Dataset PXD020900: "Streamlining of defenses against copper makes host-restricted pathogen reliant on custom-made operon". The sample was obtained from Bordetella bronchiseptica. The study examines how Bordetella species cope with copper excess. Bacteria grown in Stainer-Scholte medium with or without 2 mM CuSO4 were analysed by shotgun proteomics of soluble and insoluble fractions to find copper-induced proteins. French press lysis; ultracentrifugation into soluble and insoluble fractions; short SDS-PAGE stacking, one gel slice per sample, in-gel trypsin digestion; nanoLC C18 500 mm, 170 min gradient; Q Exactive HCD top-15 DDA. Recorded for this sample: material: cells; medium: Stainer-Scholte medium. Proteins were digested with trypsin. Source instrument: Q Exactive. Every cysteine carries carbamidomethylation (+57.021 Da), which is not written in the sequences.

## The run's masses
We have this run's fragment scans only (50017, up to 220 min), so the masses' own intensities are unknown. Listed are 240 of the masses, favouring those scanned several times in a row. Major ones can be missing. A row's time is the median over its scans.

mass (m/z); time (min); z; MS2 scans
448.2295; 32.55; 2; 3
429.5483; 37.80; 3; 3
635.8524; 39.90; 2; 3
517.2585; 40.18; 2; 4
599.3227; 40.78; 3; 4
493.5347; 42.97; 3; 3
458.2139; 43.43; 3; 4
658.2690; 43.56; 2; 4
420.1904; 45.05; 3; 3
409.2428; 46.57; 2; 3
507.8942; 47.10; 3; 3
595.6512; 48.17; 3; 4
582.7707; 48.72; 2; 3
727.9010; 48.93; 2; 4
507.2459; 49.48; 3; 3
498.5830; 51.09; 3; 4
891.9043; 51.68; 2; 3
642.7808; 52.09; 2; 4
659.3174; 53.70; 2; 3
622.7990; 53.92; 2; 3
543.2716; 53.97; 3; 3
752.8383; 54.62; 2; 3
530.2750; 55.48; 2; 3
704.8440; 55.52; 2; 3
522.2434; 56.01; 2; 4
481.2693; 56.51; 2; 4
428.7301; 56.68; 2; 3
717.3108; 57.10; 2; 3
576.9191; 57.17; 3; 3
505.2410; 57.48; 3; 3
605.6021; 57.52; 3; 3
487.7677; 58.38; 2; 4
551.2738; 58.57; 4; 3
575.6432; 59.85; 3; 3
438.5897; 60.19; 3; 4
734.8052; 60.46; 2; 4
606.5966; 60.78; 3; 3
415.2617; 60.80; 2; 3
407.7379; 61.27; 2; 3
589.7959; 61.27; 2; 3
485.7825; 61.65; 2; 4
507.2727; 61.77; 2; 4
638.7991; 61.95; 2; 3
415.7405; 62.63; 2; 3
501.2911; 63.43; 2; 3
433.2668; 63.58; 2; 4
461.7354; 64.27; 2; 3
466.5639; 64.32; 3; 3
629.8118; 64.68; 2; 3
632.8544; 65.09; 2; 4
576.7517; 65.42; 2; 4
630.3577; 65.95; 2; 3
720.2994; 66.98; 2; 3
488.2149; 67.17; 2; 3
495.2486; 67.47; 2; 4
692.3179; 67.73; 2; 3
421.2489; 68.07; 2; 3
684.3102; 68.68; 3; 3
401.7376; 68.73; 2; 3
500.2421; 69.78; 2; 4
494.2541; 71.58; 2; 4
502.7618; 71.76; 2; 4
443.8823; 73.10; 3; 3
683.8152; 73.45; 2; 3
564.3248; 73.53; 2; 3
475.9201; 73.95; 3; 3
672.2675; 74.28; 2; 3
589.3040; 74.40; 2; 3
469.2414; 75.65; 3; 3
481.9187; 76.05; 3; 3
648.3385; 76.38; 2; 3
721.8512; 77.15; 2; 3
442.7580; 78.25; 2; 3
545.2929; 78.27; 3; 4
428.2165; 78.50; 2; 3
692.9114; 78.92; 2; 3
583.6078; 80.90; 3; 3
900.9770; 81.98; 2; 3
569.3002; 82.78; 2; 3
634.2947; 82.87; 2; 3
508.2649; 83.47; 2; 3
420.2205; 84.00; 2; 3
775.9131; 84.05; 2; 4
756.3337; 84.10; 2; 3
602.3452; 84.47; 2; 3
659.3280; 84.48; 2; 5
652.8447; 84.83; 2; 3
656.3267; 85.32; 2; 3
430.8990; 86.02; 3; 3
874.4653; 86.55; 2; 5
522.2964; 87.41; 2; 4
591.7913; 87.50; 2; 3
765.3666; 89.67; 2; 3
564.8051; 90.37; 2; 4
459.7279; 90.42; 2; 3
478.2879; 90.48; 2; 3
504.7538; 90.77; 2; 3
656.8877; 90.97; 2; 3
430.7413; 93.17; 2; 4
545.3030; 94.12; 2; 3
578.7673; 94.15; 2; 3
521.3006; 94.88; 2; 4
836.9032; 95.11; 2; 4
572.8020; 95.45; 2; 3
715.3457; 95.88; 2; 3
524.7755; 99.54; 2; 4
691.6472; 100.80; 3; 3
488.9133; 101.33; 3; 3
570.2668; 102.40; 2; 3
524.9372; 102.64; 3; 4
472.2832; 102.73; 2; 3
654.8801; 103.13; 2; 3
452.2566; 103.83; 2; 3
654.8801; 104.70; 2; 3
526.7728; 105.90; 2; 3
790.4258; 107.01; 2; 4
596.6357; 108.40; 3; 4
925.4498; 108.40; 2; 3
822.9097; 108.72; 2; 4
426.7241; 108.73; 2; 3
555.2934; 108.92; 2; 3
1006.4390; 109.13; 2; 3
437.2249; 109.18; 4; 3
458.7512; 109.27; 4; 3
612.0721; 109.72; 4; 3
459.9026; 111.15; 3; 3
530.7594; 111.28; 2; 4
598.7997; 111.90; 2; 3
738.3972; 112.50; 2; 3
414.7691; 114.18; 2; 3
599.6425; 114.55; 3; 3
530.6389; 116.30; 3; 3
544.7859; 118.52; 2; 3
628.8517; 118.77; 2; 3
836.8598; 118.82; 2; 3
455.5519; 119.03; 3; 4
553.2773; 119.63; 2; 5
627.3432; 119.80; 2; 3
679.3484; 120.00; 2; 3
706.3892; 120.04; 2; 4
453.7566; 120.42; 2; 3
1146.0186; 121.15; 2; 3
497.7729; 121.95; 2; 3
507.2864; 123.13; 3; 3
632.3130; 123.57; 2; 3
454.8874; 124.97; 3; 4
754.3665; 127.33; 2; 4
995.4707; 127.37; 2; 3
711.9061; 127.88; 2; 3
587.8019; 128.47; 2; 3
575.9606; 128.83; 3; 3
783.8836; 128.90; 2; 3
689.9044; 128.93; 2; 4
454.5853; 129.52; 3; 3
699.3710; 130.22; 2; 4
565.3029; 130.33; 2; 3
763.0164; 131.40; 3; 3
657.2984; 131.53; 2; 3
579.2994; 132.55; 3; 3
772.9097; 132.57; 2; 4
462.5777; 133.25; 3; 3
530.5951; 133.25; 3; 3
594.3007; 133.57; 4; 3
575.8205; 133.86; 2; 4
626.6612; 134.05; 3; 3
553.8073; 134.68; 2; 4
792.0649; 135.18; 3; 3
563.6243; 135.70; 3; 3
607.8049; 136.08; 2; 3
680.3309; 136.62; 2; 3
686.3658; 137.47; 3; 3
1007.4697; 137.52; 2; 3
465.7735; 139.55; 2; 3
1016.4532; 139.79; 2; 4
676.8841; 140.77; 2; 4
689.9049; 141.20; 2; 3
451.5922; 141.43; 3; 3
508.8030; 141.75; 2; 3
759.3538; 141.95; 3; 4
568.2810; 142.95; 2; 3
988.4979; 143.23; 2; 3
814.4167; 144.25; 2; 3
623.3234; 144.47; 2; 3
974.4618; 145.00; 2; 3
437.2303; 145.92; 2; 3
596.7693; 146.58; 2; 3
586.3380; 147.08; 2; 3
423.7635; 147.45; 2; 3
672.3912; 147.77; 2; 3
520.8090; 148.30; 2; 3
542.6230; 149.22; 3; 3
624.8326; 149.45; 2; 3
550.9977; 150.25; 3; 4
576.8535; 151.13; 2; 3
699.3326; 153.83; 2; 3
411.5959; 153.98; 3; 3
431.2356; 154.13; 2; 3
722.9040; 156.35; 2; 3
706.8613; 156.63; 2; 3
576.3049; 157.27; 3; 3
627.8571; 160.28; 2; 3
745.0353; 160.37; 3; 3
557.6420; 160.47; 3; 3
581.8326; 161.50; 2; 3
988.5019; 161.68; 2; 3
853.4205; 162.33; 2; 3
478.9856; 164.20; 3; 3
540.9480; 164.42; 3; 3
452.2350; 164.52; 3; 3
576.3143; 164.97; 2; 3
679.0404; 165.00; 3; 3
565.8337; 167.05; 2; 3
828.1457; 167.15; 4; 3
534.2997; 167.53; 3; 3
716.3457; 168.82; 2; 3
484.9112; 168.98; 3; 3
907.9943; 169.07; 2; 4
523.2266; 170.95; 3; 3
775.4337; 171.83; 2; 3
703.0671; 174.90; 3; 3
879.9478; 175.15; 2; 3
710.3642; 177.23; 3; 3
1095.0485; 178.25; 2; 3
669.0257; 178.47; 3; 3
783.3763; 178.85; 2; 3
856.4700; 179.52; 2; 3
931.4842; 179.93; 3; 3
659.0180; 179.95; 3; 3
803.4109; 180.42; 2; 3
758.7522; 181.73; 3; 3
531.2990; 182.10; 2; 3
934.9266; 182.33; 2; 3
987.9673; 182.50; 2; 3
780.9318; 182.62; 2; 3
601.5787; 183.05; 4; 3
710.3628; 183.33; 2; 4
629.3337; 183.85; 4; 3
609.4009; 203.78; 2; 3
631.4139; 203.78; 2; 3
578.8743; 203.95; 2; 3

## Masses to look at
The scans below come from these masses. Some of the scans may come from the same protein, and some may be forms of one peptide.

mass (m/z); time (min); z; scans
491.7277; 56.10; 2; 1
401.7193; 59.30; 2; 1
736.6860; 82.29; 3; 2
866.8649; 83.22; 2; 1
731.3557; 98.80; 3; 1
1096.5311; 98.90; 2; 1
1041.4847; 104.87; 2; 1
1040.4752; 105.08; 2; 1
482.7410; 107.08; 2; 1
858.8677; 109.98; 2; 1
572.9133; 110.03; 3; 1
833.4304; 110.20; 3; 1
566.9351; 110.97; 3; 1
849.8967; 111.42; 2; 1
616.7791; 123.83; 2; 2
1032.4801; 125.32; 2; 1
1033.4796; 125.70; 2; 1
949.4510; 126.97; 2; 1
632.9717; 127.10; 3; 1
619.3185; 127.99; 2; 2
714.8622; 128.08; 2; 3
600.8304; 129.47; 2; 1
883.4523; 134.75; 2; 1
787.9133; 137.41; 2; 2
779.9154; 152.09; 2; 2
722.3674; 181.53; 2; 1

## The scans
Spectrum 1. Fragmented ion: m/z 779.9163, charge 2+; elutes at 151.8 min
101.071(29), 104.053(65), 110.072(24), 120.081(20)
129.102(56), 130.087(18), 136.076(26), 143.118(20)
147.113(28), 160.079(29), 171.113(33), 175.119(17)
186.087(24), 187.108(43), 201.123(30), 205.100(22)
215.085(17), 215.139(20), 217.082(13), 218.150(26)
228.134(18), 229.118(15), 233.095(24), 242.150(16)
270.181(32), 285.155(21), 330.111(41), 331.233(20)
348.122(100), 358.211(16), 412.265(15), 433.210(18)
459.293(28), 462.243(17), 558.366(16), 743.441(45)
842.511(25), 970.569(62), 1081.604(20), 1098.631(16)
Putative peptide: MTDLQGAVGQVQLAK - confident, 99%
Labelled peaks: 348.122 = b3+, 104.053 = immonium M, 970.569 = y10+, 129.102 = y1-H2O+, 743.441 = y7+, 330.111 = b3-H2O+, 171.113 = internal-AV, 201.123 = y2-NH3+, 101.071 = immonium Q, 147.113 = y1+, 459.293 = y4+, 218.150 = y2+, 842.511 = y8+, 186.087 = internal-QG, 233.095 = b2+, 205.100 = a2+, 285.155 = internal-VGQ, 331.233 = y3+, 143.118 = internal-AV-CO, 1081.604 = y11-NH3+, 130.087 = y1-NH3+, 228.134 = internal-QV, 215.085 = b2-H2O+, 242.150 = internal-LQ, 558.366 = y5+, 1098.631 = y11+, 229.118 = internal-DL, 217.082 = internal-TD

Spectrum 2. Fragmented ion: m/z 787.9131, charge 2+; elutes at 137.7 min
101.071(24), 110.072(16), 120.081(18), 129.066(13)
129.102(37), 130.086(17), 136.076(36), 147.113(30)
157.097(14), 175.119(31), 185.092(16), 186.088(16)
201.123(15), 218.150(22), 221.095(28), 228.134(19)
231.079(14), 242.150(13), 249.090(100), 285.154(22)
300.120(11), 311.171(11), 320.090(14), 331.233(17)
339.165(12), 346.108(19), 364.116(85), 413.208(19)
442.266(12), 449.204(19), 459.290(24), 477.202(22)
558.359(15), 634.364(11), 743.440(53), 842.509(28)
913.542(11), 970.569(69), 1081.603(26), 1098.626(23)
Relative to scan 1, this peptide measures about 15.99 Da heavier. Recurring here: scan 1's y2+, y3+, y4+, y5+, y7+, y8+, y10+ and y11+. Shifted by that mass: that scan's b2+ to 249.090, b3+ to 364.116.
Putative peptide: M[Oxidation]TDLQGAVGQVQLAK - confident, 99%
Labelled peaks: 249.090 = b2+, 364.116 = b3+, 970.569 = y10+, 743.440 = y7+, 129.102 = y1-H2O+, 147.113 = y1+, 842.509 = y8+, 221.095 = a2+, 1081.603 = y11-NH3+, 101.071 = immonium Q, 459.290 = y4+, 1098.626 = y11+, 477.202 = b4+, 285.154 = internal-VGQ, 218.150 = y2+, 449.204 = a4+, 346.108 = b3-H2O+, 228.134 = internal-QV, 331.233 = y3+, 130.086 = y1-NH3+, 185.092 = b2-CH4SO+, 186.088 = internal-QG, 558.359 = y5+, 201.123 = y2-NH3+, 157.097 = internal-VG, 231.079 = b2-H2O+, 242.150 = internal-LQ, 129.066 = internal-GA, 442.266 = y4-NH3+, 300.120 = b3-CH4SO+, 913.542 = y9+

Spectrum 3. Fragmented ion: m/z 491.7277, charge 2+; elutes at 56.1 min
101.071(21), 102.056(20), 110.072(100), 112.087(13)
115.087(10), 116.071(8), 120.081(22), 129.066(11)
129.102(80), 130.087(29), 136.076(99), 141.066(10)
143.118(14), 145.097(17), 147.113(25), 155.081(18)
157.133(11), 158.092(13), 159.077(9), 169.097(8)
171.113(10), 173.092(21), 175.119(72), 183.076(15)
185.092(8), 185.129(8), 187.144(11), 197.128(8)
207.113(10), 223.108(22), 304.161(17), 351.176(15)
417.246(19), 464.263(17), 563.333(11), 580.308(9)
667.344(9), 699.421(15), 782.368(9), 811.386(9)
Putative peptide: EADSYIER - confident, 99%
Labelled peaks: 136.076 = immonium Y, 175.119 = y1+, 173.092 = a2+, 102.056 = a1+, 417.246 = y3+, 304.161 = y2+, 183.076 = b2-H2O+, 112.087 = immonium R-NH3, 158.092 = y1-NH3+, 667.344 = y5+, 580.308 = y4+, 782.368 = y6+

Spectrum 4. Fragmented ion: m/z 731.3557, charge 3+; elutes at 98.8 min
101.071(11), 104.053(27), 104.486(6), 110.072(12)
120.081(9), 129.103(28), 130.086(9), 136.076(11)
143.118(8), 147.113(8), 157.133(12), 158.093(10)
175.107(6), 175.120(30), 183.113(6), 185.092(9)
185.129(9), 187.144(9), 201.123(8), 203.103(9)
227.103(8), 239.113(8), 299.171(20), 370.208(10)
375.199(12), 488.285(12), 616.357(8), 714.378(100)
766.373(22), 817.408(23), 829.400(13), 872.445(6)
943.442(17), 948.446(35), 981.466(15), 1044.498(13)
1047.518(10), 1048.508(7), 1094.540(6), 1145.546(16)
Putative peptide: KSVTTGEGGMVTTNDPELAER - confident, 99%
Labelled peaks: 714.378 = y6+, 948.446 = b10+, 175.120 = y1+, 104.053 = immonium M, 817.408 = b9+, 943.442 = y8+, 1145.546 = y10+, 829.400 = y7+, 1044.498 = y9+, 488.285 = y4+, 375.199 = y3+, 157.133 = internal-LA-CO, 158.093 = y1-NH3+, 1047.518 = b11+, 185.129 = internal-LA, 185.092 = internal-TT-H2O, 203.103 = internal-TT, 227.103 = internal-PE, 201.123 = internal-VT, 175.107 = internal-TT-CO, 183.113 = internal-VT-H2O

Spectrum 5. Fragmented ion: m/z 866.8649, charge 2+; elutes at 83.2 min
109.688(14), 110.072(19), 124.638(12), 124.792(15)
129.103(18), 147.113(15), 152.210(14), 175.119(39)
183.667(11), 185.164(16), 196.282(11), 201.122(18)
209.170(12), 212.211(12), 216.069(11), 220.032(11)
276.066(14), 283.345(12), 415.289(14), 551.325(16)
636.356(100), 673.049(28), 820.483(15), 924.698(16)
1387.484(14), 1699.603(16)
Putative peptide: DCNDCTM[Oxidation]AIPLHNR - fairly confident, 90%
Labelled peaks: 636.356 = y5+, 175.119 = y1+, 110.072 = immonium H, 820.483 = y7+, 276.066 = b2+

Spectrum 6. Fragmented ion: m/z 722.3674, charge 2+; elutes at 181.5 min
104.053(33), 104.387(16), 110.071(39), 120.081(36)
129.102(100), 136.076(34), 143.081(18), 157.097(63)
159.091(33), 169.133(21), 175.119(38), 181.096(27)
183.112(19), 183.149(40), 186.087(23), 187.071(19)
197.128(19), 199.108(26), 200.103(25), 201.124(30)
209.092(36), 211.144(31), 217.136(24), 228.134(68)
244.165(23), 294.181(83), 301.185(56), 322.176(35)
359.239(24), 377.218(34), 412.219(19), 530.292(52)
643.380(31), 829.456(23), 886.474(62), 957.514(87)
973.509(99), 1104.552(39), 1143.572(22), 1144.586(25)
Putative peptide: EPLMSGWLTQGPK - confident, 99%
Labelled peaks: 129.102 = y1-H2O+, 973.509 = y9+, 886.474 = y8+, 301.185 = y3+, 530.292 = y5+, 1104.552 = y10+, 209.092 = b2-H2O+, 322.176 = b3-H2O+, 159.091 = immonium W, 104.053 = immonium M, 643.380 = y6+, 199.108 = a2+, 829.456 = y7+, 244.165 = y2+, 412.219 = y4-NH3+
Apparently also in the isolation window: GVAAGEPLWSDLAR (2+, m/z 721.37): 157.097 = b2+, 175.119 = y1+, 228.134 = b3+, 359.239 = y3+, 957.514 = y8+, 1143.572 = y10+

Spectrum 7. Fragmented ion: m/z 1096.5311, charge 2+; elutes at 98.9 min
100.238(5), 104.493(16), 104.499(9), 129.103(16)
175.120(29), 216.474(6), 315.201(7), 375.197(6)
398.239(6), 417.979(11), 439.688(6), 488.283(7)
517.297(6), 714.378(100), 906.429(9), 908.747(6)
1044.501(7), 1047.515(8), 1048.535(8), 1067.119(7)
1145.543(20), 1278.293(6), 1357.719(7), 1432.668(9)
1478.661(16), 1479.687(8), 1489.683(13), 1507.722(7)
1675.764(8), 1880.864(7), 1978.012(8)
The same neutral mass as scan 4, in a different charge state and at about the same time. Shared peaks include scan 4's b11+, y1+, y3+, y4+, y6+, y9+ and y10+.
Putative peptide: KSVTTGEGGMVTTNDPELAER - confident, 99%
Labelled peaks: 714.378 = y6+, 175.120 = y1+, 1145.543 = y10+, 1478.661 = b15+, 1489.683 = y14+, 1432.668 = y13+, 1047.515 = b11+, 1675.764 = y16+, 488.283 = y4+, 315.201 = b3+, 1044.501 = y9+, 517.297 = b5+, 398.239 = b4-H2O+, 375.197 = y3+

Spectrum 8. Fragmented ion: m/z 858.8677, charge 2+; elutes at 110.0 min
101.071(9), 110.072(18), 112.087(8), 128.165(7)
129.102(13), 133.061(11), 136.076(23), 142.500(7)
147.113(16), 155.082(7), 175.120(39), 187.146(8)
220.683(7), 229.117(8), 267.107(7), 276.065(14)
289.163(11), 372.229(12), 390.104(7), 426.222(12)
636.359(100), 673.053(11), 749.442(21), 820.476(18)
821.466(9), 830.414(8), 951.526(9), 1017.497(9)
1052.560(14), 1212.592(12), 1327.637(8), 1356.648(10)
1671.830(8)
Relative to scan 5, the neutral mass is about 15.99 Da lighter. Recurring here: scan 5's b2+, y1+, y5+ and y7+.
Putative peptide: DCNDCTMAIPLHNR - confident, 99%
Labelled peaks: 636.359 = y5+, 175.120 = y1+, 749.442 = y6+, 820.476 = y7+, 110.072 = immonium H, 276.065 = b2+, 1052.560 = y9+, 1212.592 = y10+, 426.222 = y3+, 289.163 = y2+, 951.526 = y8+, 1327.637 = y11+, 112.087 = immonium R-NH3, 390.104 = b3+

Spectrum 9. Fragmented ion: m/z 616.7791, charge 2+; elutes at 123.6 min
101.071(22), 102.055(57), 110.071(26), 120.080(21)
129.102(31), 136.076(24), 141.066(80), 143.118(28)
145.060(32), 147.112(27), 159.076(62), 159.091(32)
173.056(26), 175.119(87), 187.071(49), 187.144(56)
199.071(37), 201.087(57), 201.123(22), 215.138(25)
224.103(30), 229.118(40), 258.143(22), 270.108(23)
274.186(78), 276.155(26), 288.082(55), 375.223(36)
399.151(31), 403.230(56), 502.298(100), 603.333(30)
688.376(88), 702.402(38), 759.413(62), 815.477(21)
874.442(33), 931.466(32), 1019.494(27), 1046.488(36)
Putative peptide: unknown

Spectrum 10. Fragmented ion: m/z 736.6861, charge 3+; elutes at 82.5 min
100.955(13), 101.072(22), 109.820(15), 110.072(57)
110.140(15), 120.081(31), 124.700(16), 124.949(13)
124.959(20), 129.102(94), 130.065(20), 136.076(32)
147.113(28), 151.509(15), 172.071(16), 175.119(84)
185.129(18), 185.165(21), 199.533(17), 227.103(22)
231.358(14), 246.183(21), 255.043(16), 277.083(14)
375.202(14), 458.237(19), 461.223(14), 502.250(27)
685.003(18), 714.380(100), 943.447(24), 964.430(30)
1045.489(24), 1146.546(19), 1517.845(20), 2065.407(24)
Against scan 7, this peptide measures about 15.99 Da heavier. Shared peaks include that scan's y1+, y3+ and y6+.
Putative peptide: KSVTTGEGGM[Oxidation]VTTNDPELAER - fairly confident, 90%
Labelled peaks: 714.380 = y6+, 175.119 = y1+, 964.430 = b10+, 1045.489 = b11-H2O+, 943.447 = y8+, 1146.546 = b12-H2O+, 375.202 = y3+

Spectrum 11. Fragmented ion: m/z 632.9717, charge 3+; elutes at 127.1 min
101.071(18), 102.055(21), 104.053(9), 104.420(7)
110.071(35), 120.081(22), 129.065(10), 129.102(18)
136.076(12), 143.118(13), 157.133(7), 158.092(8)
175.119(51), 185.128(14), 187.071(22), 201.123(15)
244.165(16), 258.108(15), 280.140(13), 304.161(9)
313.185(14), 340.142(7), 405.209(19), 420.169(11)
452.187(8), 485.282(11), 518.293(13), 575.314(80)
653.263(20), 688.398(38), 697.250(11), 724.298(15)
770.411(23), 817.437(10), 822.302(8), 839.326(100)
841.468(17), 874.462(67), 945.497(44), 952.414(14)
Putative peptide: AAHGDSNADIAGELGITER - confident, 99%
Labelled peaks: 839.326 = b9+, 575.314 = y5+, 874.462 = y8+, 175.119 = y1+, 945.497 = y9+, 688.398 = y6+, 110.071 = immonium H, 187.071 = internal-AD, 102.055 = immonium E, 653.263 = b7+, 405.209 = y3+, 101.071 = internal-AG-CO, 724.298 = b8+, 258.108 = internal-AGE, 185.128 = internal-IA, 952.414 = b10+, 280.140 = b3+, 518.293 = y4+, 420.169 = b9++, 129.065 = internal-AG, 817.437 = y7+, 304.161 = y2+, 158.092 = y1-NH3+, 822.302 = b9-NH3+, 452.187 = b5+, 157.133 = internal-IA-CO

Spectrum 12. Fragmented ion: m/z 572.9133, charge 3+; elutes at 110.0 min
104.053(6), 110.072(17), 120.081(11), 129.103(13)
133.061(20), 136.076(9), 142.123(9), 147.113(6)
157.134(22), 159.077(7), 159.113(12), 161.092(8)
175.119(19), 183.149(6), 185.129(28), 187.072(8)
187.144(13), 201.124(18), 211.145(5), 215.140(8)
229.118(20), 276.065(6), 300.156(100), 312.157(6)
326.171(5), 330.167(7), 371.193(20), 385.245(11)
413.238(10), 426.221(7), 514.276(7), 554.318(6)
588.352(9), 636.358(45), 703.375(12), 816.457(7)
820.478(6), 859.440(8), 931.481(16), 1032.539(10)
The same neutral mass as scan 8, at another charge and at about the same time. Recurring here: scan 8's b2+, y1+, y3+, y5+ and y7+.
Putative peptide: DCNDCTMAIPLHNR - fairly confident, 90%
Labelled peaks: 636.358 = y5+, 175.119 = y1+, 110.072 = immonium H, 426.221 = y3+, 276.065 = b2+, 104.053 = immonium M, 820.478 = y7+

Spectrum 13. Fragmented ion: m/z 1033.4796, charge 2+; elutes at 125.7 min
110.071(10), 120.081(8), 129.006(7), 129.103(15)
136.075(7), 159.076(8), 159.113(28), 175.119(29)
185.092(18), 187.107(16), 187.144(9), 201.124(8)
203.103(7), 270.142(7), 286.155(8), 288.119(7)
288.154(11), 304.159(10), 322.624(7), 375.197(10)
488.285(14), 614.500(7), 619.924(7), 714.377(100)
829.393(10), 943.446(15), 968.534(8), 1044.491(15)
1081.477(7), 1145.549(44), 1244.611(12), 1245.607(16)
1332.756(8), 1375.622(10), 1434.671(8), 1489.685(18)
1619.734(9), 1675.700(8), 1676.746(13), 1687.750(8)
Putative peptide: SVTTGEGGMVTTNDPELAER as its M+2 isotope - confident, 99%
Labelled peaks: 714.377 = y6+, 1145.549 = y10+, 175.119 = y1+, 159.113 = a2+, 1489.685 = y14+, 185.092 = internal-TT-H2O, 1245.607 = y11+ iso1, 187.107 = b2+, 1044.491 = y9+, 943.446 = y8+, 488.285 = y4+, 1244.611 = y11+, 288.154 = b3+, 304.159 = y2+, 829.393 = y7+, 375.197 = y3+, 159.076 = internal-TG, 286.155 = y2-H2O+, 201.124 = internal-VT, 288.119 = internal-TGE, 203.103 = internal-TT, 270.142 = b3-H2O+

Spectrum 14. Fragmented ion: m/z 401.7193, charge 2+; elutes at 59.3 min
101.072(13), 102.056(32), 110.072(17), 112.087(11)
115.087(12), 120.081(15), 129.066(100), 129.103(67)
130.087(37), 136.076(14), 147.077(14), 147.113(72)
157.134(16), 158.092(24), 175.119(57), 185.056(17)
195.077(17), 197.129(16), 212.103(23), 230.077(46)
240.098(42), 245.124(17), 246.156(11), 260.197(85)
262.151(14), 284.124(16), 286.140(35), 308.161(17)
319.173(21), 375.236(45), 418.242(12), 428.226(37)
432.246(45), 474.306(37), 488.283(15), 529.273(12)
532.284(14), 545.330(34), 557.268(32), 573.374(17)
Putative peptide: EQLGDLK - leaning, 80%
Labelled peaks: 260.197 = y2+, 147.113 = y1+, 129.103 = y1-H2O+, 432.246 = y4+, 240.098 = b2-H2O+, 130.087 = y1-NH3+, 286.140 = internal-LGD, 545.330 = y5+, 102.056 = a1+, 101.072 = immonium Q

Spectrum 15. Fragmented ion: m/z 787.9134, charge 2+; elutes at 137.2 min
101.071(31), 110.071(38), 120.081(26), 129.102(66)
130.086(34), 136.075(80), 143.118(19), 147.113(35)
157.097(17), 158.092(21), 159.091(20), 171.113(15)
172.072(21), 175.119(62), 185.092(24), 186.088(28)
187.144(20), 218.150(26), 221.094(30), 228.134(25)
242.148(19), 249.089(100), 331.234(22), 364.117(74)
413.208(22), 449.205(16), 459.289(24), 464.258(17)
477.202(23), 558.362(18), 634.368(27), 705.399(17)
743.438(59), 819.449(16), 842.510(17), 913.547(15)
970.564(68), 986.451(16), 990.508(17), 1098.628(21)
The same precursor as scan 2. The peaks in common include scan 2's y3+, y4+, y5+, y7+, y8+, y9+, y10+ and y11+.
Putative peptide: M[Oxidation]TDLQGAVGQVQLAK - confident, 99%
Labelled peaks: 249.089 = b2+, 364.117 = b3+, 970.564 = y10+, 129.102 = y1-H2O+, 743.438 = y7+, 147.113 = y1+, 130.086 = y1-NH3+, 101.071 = immonium Q, 221.094 = a2+, 186.088 = internal-QG, 218.150 = y2+, 228.134 = internal-QV, 185.092 = b2-CH4SO+, 459.289 = y4+, 477.202 = b4+, 331.234 = y3+, 1098.628 = y11+, 158.092 = internal-QG-CO, 242.148 = internal-LQ, 143.118 = internal-AV-CO, 558.362 = y5+, 705.399 = y14-H2O++, 157.097 = internal-VG, 842.510 = y8+, 449.205 = a4+, 171.113 = internal-AV, 913.547 = y9+

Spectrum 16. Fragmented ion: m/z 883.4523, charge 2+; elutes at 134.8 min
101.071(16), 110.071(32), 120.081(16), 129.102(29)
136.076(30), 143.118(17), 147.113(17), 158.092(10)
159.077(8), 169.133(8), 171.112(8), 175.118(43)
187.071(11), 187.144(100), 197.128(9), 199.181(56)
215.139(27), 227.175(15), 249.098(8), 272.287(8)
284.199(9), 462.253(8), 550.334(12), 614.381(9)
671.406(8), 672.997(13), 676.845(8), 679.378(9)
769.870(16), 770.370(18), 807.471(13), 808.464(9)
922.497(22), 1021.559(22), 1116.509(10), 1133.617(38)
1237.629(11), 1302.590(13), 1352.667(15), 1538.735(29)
Putative peptide: LIGEDSEVDKEYLVR as its M+1 isotope - confident, 99%
Labelled peaks: 199.181 = a2+, 175.118 = y1+, 136.076 = immonium Y, 1538.735 = y13+, 922.497 = y7+, 1021.559 = y8+, 770.370 = y13++ iso1, 143.118 = internal-IG-CO, 769.870 = y13++, 1352.667 = y11+, 227.175 = b2+, 807.471 = y6+, 550.334 = y4+, 187.071 = internal-GE, 158.092 = y1-NH3+, 679.378 = y5+, 284.199 = b3+, 159.077 = internal-GE-CO, 171.112 = internal-IG

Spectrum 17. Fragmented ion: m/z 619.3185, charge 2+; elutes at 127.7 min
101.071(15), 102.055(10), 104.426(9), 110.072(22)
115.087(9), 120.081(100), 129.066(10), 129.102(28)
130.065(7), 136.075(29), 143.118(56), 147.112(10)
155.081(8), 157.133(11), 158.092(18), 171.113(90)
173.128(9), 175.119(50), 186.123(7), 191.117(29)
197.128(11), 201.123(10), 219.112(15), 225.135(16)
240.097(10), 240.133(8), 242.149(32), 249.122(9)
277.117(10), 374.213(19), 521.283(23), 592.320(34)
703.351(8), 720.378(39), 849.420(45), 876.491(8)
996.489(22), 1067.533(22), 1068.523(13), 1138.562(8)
Putative peptide: VAAFEQAFAQR - confident, 99%
Labelled peaks: 120.081 = immonium F, 171.113 = b2+, 143.118 = a2+, 175.119 = y1+, 849.420 = y7+, 720.378 = y6+, 592.320 = y5+, 242.149 = b3+, 191.117 = internal-AF-CO, 521.283 = y4+, 1067.533 = y9+, 996.489 = y8+, 374.213 = y3+, 158.092 = y1-NH3+, 219.112 = internal-AF, 101.071 = immonium Q, 102.055 = immonium E, 277.117 = internal-FE, 249.122 = internal-FE-CO, 703.351 = y6-NH3+, 1138.562 = y10+

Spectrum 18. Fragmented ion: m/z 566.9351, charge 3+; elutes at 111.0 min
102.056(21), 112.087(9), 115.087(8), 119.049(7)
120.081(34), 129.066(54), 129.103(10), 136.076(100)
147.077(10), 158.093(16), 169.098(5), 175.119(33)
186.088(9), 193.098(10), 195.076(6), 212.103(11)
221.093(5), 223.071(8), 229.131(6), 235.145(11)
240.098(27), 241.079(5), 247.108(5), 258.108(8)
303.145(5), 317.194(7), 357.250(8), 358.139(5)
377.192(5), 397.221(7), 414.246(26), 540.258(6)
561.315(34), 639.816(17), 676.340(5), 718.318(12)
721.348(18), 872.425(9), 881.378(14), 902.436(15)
Putative peptide: EQYGYRPEDFPAAR - confident, 99%
Labelled peaks: 136.076 = immonium Y, 561.315 = y5+, 120.081 = immonium F, 175.119 = y1+, 240.098 = b2-H2O+, 414.246 = y4+, 102.056 = a1+, 721.348 = y12++, 639.816 = y11++, 158.093 = y1-NH3+, 902.436 = y8+, 718.318 = b12-H2O++, 193.098 = internal-YG-CO, 112.087 = immonium R-NH3, 258.108 = b2+, 317.194 = y3+, 397.221 = y4-NH3+, 540.258 = internal-YGYR, 229.131 = y2-NH3+, 221.093 = internal-YG, 377.192 = internal-GYR, 169.098 = internal-PA, 241.079 = b2-NH3+, 676.340 = y6+

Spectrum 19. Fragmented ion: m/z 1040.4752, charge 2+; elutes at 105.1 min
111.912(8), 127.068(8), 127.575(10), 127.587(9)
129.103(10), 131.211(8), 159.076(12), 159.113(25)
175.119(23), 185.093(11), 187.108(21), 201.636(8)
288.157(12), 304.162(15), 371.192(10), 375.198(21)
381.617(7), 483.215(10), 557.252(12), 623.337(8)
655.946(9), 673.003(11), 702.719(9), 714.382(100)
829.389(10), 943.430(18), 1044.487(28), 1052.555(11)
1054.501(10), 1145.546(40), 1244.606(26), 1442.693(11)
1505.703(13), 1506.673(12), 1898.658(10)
Relative to scan 10, this peptide measures about 128.10 Da lighter. The peaks in common include scan 10's y1+, y3+, y6+ and y8+.
Putative peptide: SVTTGEGGM[Oxidation]VTTNDPELAER - confident, 99%
Labelled peaks: 714.382 = y6+, 1145.546 = y10+, 1044.487 = y9+, 1244.606 = y11+, 159.113 = a2+, 175.119 = y1+, 187.108 = b2+, 375.198 = y3+, 943.430 = y8+, 304.162 = y2+, 1505.703 = y14+, 288.157 = b3+, 557.252 = b6-H2O+, 159.076 = internal-TG, 371.192 = b4-H2O+, 829.389 = y7+

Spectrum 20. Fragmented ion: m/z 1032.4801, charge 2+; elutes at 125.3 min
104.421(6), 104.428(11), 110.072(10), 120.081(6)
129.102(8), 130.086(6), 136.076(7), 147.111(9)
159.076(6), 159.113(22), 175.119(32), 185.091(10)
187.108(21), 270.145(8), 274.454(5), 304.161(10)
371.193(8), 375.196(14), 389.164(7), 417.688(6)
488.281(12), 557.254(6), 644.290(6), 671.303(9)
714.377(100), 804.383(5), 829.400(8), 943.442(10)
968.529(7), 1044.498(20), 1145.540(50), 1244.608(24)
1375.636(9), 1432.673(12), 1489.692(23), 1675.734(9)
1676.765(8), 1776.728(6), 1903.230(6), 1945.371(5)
Relative to scan 19, this peptide measures about 15.99 Da lighter. The peaks in common include scan 19's y2+, y3+, y6+, y7+, y8+, y9+, y10+ and y11+. Moved by the same mass: that scan's y14+ to 1489.692.
Putative peptide: SVTTGEGGMVTTNDPELAER - confident, 99%
Labelled peaks: 714.377 = y6+, 1145.540 = y10+, 175.119 = y1+, 1244.608 = y11+, 1489.692 = y14+, 159.113 = a2+, 187.108 = b2+, 1044.498 = y9+, 375.196 = y3+, 1432.673 = y13+, 488.281 = y4+, 943.442 = y8+, 304.161 = y2+, 1675.734 = y16+, 671.303 = b8-H2O+, 1375.636 = y12+, 829.400 = y7+, 270.145 = b3-H2O+, 371.193 = b4-H2O+, 389.164 = internal-TTGE, 557.254 = b6-H2O+, 159.076 = internal-TG

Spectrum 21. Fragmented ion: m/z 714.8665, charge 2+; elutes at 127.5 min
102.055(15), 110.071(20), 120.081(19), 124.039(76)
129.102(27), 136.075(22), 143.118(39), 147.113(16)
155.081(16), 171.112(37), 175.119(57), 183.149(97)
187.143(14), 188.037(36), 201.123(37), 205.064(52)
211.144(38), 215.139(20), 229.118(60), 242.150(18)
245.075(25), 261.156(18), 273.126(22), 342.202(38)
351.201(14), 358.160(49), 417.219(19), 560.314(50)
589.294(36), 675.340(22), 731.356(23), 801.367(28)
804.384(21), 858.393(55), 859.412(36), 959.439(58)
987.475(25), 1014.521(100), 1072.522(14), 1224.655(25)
Putative peptide: GLASLQQWQGQGR - fairly confident, 90%
Labelled peaks: 175.119 = y1+, 143.118 = a2+, 171.112 = b2+, 859.412 = y7+, 987.475 = y8+, 731.356 = y6+, 417.219 = y4+, 242.150 = b3+
Apparently also in the isolation window: LDELTGPDGELDR (2+, m/z 715.34): 229.118 = b2+, 358.160 = b3+, 589.294 = y5+, 801.367 = y7+, 858.393 = y8+, 959.439 = y9+, 1072.522 = y10+

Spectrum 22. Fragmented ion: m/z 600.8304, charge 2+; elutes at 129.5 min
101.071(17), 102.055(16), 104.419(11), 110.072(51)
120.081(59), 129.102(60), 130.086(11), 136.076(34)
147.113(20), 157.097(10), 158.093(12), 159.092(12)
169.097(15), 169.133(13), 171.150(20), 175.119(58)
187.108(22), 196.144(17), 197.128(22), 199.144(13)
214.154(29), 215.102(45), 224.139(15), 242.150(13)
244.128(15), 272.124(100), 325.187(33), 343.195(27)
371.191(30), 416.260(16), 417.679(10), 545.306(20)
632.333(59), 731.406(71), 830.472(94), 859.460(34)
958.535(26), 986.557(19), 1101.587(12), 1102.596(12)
Putative peptide: VDGVVVSELGAR - confident, 99%
Labelled peaks: 272.124 = b3+, 830.472 = y8+, 731.406 = y7+, 129.102 = internal-GV-CO, 632.333 = y6+, 175.119 = y1+, 215.102 = b2+, 371.191 = b4+, 343.195 = a4+, 187.108 = a2+, 171.150 = internal-VV-CO, 545.306 = y5+, 986.557 = y10+, 102.055 = immonium E, 416.260 = y4+, 244.128 = a3+, 242.150 = internal-LGA, 199.144 = internal-VV, 1102.596 = y11+ iso1, 1101.587 = y11+, 158.093 = y1-NH3+, 157.097 = internal-GV

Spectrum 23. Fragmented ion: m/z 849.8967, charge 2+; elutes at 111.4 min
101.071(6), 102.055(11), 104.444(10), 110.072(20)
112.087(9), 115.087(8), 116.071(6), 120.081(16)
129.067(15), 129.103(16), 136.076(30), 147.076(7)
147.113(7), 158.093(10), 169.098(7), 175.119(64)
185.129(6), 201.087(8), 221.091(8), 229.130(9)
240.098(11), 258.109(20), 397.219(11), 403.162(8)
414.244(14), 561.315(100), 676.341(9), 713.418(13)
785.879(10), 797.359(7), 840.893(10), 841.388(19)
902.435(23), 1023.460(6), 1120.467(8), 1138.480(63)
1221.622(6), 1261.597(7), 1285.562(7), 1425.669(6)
Same neutral mass as scan 18, at another charge and at about the same time. Shared peaks include that scan's b2+, y1+, y4+, y5+, y6+ and y8+.
Putative peptide: EQYGYRPEDFPAAR - confident, 99%
Labelled peaks: 561.315 = y5+, 175.119 = y1+, 1138.480 = b9+, 136.076 = immonium Y, 902.435 = y8+, 258.109 = b2+, 841.388 = precursor-NH3++, 120.081 = immonium F, 414.244 = y4+, 102.055 = a1+, 397.219 = y4-NH3+, 240.098 = b2-H2O+, 840.893 = precursor-H2O++, 158.093 = y1-NH3+, 229.130 = y2-NH3+, 112.087 = immonium R-NH3, 676.341 = y6+, 403.162 = b3-H2O+, 1120.467 = b9-H2O+, 221.091 = internal-YG, 797.359 = b6+, 169.098 = internal-PA, 1261.597 = y11-NH3+, 1285.562 = b10+, 1023.460 = b8+, 101.071 = immonium Q

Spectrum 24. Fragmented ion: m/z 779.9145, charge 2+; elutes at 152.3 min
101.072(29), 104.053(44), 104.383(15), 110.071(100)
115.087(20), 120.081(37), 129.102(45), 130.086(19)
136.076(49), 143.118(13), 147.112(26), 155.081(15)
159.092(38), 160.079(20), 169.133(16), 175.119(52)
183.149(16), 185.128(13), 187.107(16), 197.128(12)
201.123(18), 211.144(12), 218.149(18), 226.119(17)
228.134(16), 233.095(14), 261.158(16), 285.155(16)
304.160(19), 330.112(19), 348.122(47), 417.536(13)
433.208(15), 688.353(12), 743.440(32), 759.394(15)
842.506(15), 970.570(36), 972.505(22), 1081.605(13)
Same precursor as scan 1. Recurring here: scan 1's b2+, b3+, y1+, y2+, y7+, y8+ and y10+.
Putative peptide: MTDLQGAVGQVQLAK - confident, 99%
Labelled peaks: 348.122 = b3+, 129.102 = y1-H2O+, 104.053 = immonium M, 970.570 = y10+, 743.440 = y7+, 101.072 = immonium Q, 147.112 = y1+, 330.112 = b3-H2O+, 130.086 = y1-NH3+, 201.123 = y2-NH3+, 218.149 = y2+, 285.155 = internal-VGQ, 228.134 = internal-GAV, 842.506 = y8+, 233.095 = b2+, 1081.605 = y11-NH3+

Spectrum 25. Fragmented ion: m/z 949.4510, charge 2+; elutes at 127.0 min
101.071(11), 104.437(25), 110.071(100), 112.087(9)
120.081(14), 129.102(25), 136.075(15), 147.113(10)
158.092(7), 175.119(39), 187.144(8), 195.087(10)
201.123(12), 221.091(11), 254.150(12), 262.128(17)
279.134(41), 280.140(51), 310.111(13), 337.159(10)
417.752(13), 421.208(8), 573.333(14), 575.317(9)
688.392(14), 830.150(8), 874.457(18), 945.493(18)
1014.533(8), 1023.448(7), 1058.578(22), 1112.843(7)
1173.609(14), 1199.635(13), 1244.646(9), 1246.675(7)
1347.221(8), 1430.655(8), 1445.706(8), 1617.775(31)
Putative peptide: AAHGDSNADIAGELGITER as its M+1 isotope - confident, 99%
Labelled peaks: 110.071 = immonium H, 280.140 = b3+, 175.119 = y1+, 1617.775 = y16+, 1058.578 = y10+, 874.457 = y8+, 945.493 = y9+, 262.128 = b3-H2O+, 688.392 = y6+, 1173.609 = y11+, 310.111 = internal-HGD, 195.087 = internal-HG, 337.159 = b4+, 1244.646 = y12+, 112.087 = immonium R-NH3, 575.317 = y5+, 1445.706 = y14+, 1023.448 = b11+, 158.092 = y1-NH3+

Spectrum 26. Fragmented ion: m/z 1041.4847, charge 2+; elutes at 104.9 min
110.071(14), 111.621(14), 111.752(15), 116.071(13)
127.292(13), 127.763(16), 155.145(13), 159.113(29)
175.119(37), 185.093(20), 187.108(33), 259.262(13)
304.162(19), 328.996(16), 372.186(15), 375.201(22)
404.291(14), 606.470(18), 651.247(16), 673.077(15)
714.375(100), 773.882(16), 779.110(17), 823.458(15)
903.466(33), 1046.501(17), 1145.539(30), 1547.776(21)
Putative peptide: SVTTGEGGM[Oxidation]VTTNDPELAER as its M+2 isotope - fairly confident, 90%
Labelled peaks: 714.375 = y6+, 175.119 = y1+, 187.108 = b2+, 1145.539 = y10+, 159.113 = a2+, 375.201 = y3+, 304.162 = y2+

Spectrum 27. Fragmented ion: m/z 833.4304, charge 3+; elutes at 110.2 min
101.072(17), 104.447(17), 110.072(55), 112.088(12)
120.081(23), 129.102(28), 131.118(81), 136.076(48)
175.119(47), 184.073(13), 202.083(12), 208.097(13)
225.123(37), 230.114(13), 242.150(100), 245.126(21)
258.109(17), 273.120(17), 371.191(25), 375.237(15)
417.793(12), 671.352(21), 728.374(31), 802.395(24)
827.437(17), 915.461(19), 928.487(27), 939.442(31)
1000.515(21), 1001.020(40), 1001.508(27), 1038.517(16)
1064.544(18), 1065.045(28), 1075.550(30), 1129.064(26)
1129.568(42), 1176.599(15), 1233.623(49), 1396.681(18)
Putative peptide: LQEQGIATRPGTHAVHMLGYYR - fairly confident, 90%
Labelled peaks: 242.150 = b2+, 110.072 = immonium H, 136.076 = immonium Y, 175.119 = y1+, 1129.568 = y20++ iso1, 1001.020 = y18++ iso1, 225.123 = b2-NH3+, 939.442 = y7+, 1065.045 = y19++ iso1, 1129.064 = y20++, 371.191 = b3+, 802.395 = y6+, 671.352 = y5+, 1000.515 = y18++, 915.461 = y16++, 1064.544 = y19++, 258.109 = internal-QE, 101.072 = immonium Q, 1038.517 = y8+, 230.114 = internal-QE-CO, 112.088 = immonium R-NH3

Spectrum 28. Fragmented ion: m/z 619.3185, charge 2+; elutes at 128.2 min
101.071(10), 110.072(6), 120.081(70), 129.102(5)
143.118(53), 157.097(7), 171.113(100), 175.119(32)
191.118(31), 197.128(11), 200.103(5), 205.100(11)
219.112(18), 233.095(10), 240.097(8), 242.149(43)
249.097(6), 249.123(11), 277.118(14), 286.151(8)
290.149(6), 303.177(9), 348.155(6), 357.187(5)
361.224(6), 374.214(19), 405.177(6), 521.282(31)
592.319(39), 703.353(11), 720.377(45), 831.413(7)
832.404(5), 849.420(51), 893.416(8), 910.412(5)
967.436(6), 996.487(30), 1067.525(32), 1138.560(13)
Same precursor as scan 17. The peaks in common include scan 17's y3+, y4+, y5+, y6+, y7+, y8+, y9+ and y10+.
Putative peptide: VAAFEQAFAQR - confident, 99%
Labelled peaks: 171.113 = b2+, 120.081 = immonium F, 143.118 = a2+, 849.420 = y7+, 720.377 = y6+, 242.149 = b3+, 592.319 = y5+, 1067.525 = y9+, 175.119 = y1+, 191.118 = internal-AF-CO, 521.282 = y4+, 996.487 = y8+, 374.214 = y3+, 219.112 = internal-AF, 277.118 = internal-FE, 1138.560 = y10+, 249.123 = internal-FE-CO, 703.353 = y6-NH3+, 101.071 = immonium Q, 303.177 = y2+, 286.151 = y2-NH3+, 831.413 = y7-H2O+, 348.155 = internal-AFE, 290.149 = internal-AAF, 405.177 = internal-FEQ, 357.187 = y3-NH3+, 200.103 = internal-QA

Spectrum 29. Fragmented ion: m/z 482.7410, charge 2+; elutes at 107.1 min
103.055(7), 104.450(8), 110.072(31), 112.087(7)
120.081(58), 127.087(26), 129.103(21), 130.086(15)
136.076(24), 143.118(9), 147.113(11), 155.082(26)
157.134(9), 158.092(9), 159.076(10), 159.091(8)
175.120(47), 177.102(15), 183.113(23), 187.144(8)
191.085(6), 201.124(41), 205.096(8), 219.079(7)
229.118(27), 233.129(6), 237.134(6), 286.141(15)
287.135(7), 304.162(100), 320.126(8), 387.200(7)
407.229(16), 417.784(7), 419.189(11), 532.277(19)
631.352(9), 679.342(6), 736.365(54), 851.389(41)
Putative peptide: LDGFIDER - confident, 99%
Labelled peaks: 304.162 = y2+, 120.081 = immonium F, 736.365 = y6+, 175.120 = y1+, 201.124 = a2+, 851.389 = y7+, 229.118 = b2+, 532.277 = y4+, 286.141 = b3+, 177.102 = internal-GF-CO, 419.189 = y3+, 158.092 = y1-NH3+, 320.126 = internal-DGF, 205.096 = internal-GF, 287.135 = y2-NH3+, 112.087 = immonium R-NH3, 679.342 = y5+

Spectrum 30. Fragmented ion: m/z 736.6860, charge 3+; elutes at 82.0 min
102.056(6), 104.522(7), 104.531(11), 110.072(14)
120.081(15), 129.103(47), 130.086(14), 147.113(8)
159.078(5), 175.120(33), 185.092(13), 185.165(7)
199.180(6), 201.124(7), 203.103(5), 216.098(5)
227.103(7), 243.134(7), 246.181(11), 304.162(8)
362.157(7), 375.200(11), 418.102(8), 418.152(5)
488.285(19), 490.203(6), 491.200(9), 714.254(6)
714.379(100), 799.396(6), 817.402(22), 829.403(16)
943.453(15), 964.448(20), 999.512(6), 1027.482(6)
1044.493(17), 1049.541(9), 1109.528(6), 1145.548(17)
Same precursor as scan 10. The peaks in common include that scan's b10+, y1+, y3+, y6+ and y8+.
Putative peptide: KSVTTGEGGM[Oxidation]VTTNDPELAER - confident, 99%
Labelled peaks: 714.379 = y6+, 175.120 = y1+, 817.402 = b9+, 964.448 = b10+, 488.285 = y4+, 1145.548 = y10+, 1044.493 = y9+, 829.403 = y7+, 943.453 = y8+, 185.092 = internal-TT-H2O, 375.200 = y3+, 304.162 = y2+, 227.103 = internal-PE, 201.124 = internal-VT, 243.134 = internal-EL, 999.512 = b11-CH4SO+, 102.056 = immonium E, 799.396 = b9-H2O+, 1027.482 = y9-NH3+, 159.078 = internal-TG, 216.098 = internal-TN, 203.103 = internal-TT

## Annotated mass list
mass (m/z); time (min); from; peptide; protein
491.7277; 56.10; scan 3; EADSYIER; Dual-specificity RNA pseudouridine synthase RluF (A0ABR4RFX0)
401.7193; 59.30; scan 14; EQLGDLK (uncertain); Spore coat polysaccharide biosynthesis protein SpsC (A0ABR4RGK5), if the peptide is right
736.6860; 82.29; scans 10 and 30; KSVTTGEGGM[Oxidation]VTTNDPELAER; Spore coat polysaccharide biosynthesis protein SpsC (A0ABR4RGK5)
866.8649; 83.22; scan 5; DCNDCTM[Oxidation]AIPLHNR; Spore coat polysaccharide biosynthesis protein SpsC (A0ABR4RGK5)
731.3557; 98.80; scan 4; KSVTTGEGGMVTTNDPELAER; Spore coat polysaccharide biosynthesis protein SpsC (A0ABR4RGK5)
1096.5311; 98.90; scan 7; KSVTTGEGGMVTTNDPELAER; Spore coat polysaccharide biosynthesis protein SpsC (A0ABR4RGK5)
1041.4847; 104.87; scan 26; SVTTGEGGM[Oxidation]VTTNDPELAER as its M+2 isotope; Spore coat polysaccharide biosynthesis protein SpsC (A0ABR4RGK5)
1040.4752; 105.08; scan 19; SVTTGEGGM[Oxidation]VTTNDPELAER; Spore coat polysaccharide biosynthesis protein SpsC (A0ABR4RGK5)
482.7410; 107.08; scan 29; LDGFIDER; Spore coat polysaccharide biosynthesis protein SpsC (A0ABR4RGK5)
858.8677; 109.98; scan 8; DCNDCTMAIPLHNR; Spore coat polysaccharide biosynthesis protein SpsC (A0ABR4RGK5)
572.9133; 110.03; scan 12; DCNDCTMAIPLHNR; Spore coat polysaccharide biosynthesis protein SpsC (A0ABR4RGK5)
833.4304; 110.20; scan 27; LQEQGIATRPGTHAVHMLGYYR; Spore coat polysaccharide biosynthesis protein SpsC (A0ABR4RGK5)
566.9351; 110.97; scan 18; EQYGYRPEDFPAAR; Spore coat polysaccharide biosynthesis protein SpsC (A0ABR4RGK5)
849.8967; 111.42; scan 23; EQYGYRPEDFPAAR; Spore coat polysaccharide biosynthesis protein SpsC (A0ABR4RGK5)
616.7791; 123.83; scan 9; unknown; -
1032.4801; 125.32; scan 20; SVTTGEGGMVTTNDPELAER; Spore coat polysaccharide biosynthesis protein SpsC (A0ABR4RGK5)
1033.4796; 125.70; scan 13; SVTTGEGGMVTTNDPELAER as its M+2 isotope; Spore coat polysaccharide biosynthesis protein SpsC (A0ABR4RGK5)
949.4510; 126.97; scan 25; AAHGDSNADIAGELGITER as its M+1 isotope; Sigma-70, region 4 (A0ABR4RGL6)
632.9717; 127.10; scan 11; AAHGDSNADIAGELGITER; Sigma-70, region 4 (A0ABR4RGL6)
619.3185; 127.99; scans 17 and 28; VAAFEQAFAQR; Spore coat polysaccharide biosynthesis protein SpsC (A0ABR4RGK5)
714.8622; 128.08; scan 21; GLASLQQWQGQGR; Sigma-70, region 4 (A0ABR4RGL6)
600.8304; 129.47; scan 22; VDGVVVSELGAR; Dual-specificity RNA pseudouridine synthase RluF (A0ABR4RFX0)
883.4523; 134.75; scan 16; LIGEDSEVDKEYLVR as its M+1 isotope; Dual-specificity RNA pseudouridine synthase RluF (A0ABR4RFX0)
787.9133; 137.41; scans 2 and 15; M[Oxidation]TDLQGAVGQVQLAK; Spore coat polysaccharide biosynthesis protein SpsC (A0ABR4RGK5)
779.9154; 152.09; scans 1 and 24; MTDLQGAVGQVQLAK; Spore coat polysaccharide biosynthesis protein SpsC (A0ABR4RGK5)
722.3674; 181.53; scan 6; EPLMSGWLTQGPK; Spore coat polysaccharide biosynthesis protein SpsC (A0ABR4RGK5)

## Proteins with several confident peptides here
- Scans 1, 2, 4, 5, 6, 7, 8, 10, 12, 13, 15, 17, 18, 19, 20, 23, 24, 26, 27, 28, 29 and 30: 9 peptides of Spore coat polysaccharide biosynthesis protein SpsC (L490_4979, A0ABR4RGK5). These scans cover residues 27-50, 187-207, 244-266 and 319-368 of its 386 residues. Scan 14 may belong here too.
- Scans 3, 16 and 22: 3 peptides of Dual-specificity RNA pseudouridine synthase RluF (L490_2324, A0ABR4RFX0). These scans cover residues 20-27, 32-43 and 139-153 of its 243 residues.
- Scans 11, 21 and 25: 2 peptides of Sigma-70, region 4 (L490_0942, A0ABR4RGL6). These scans cover residues 36-48 and 163-181 of its 223 residues.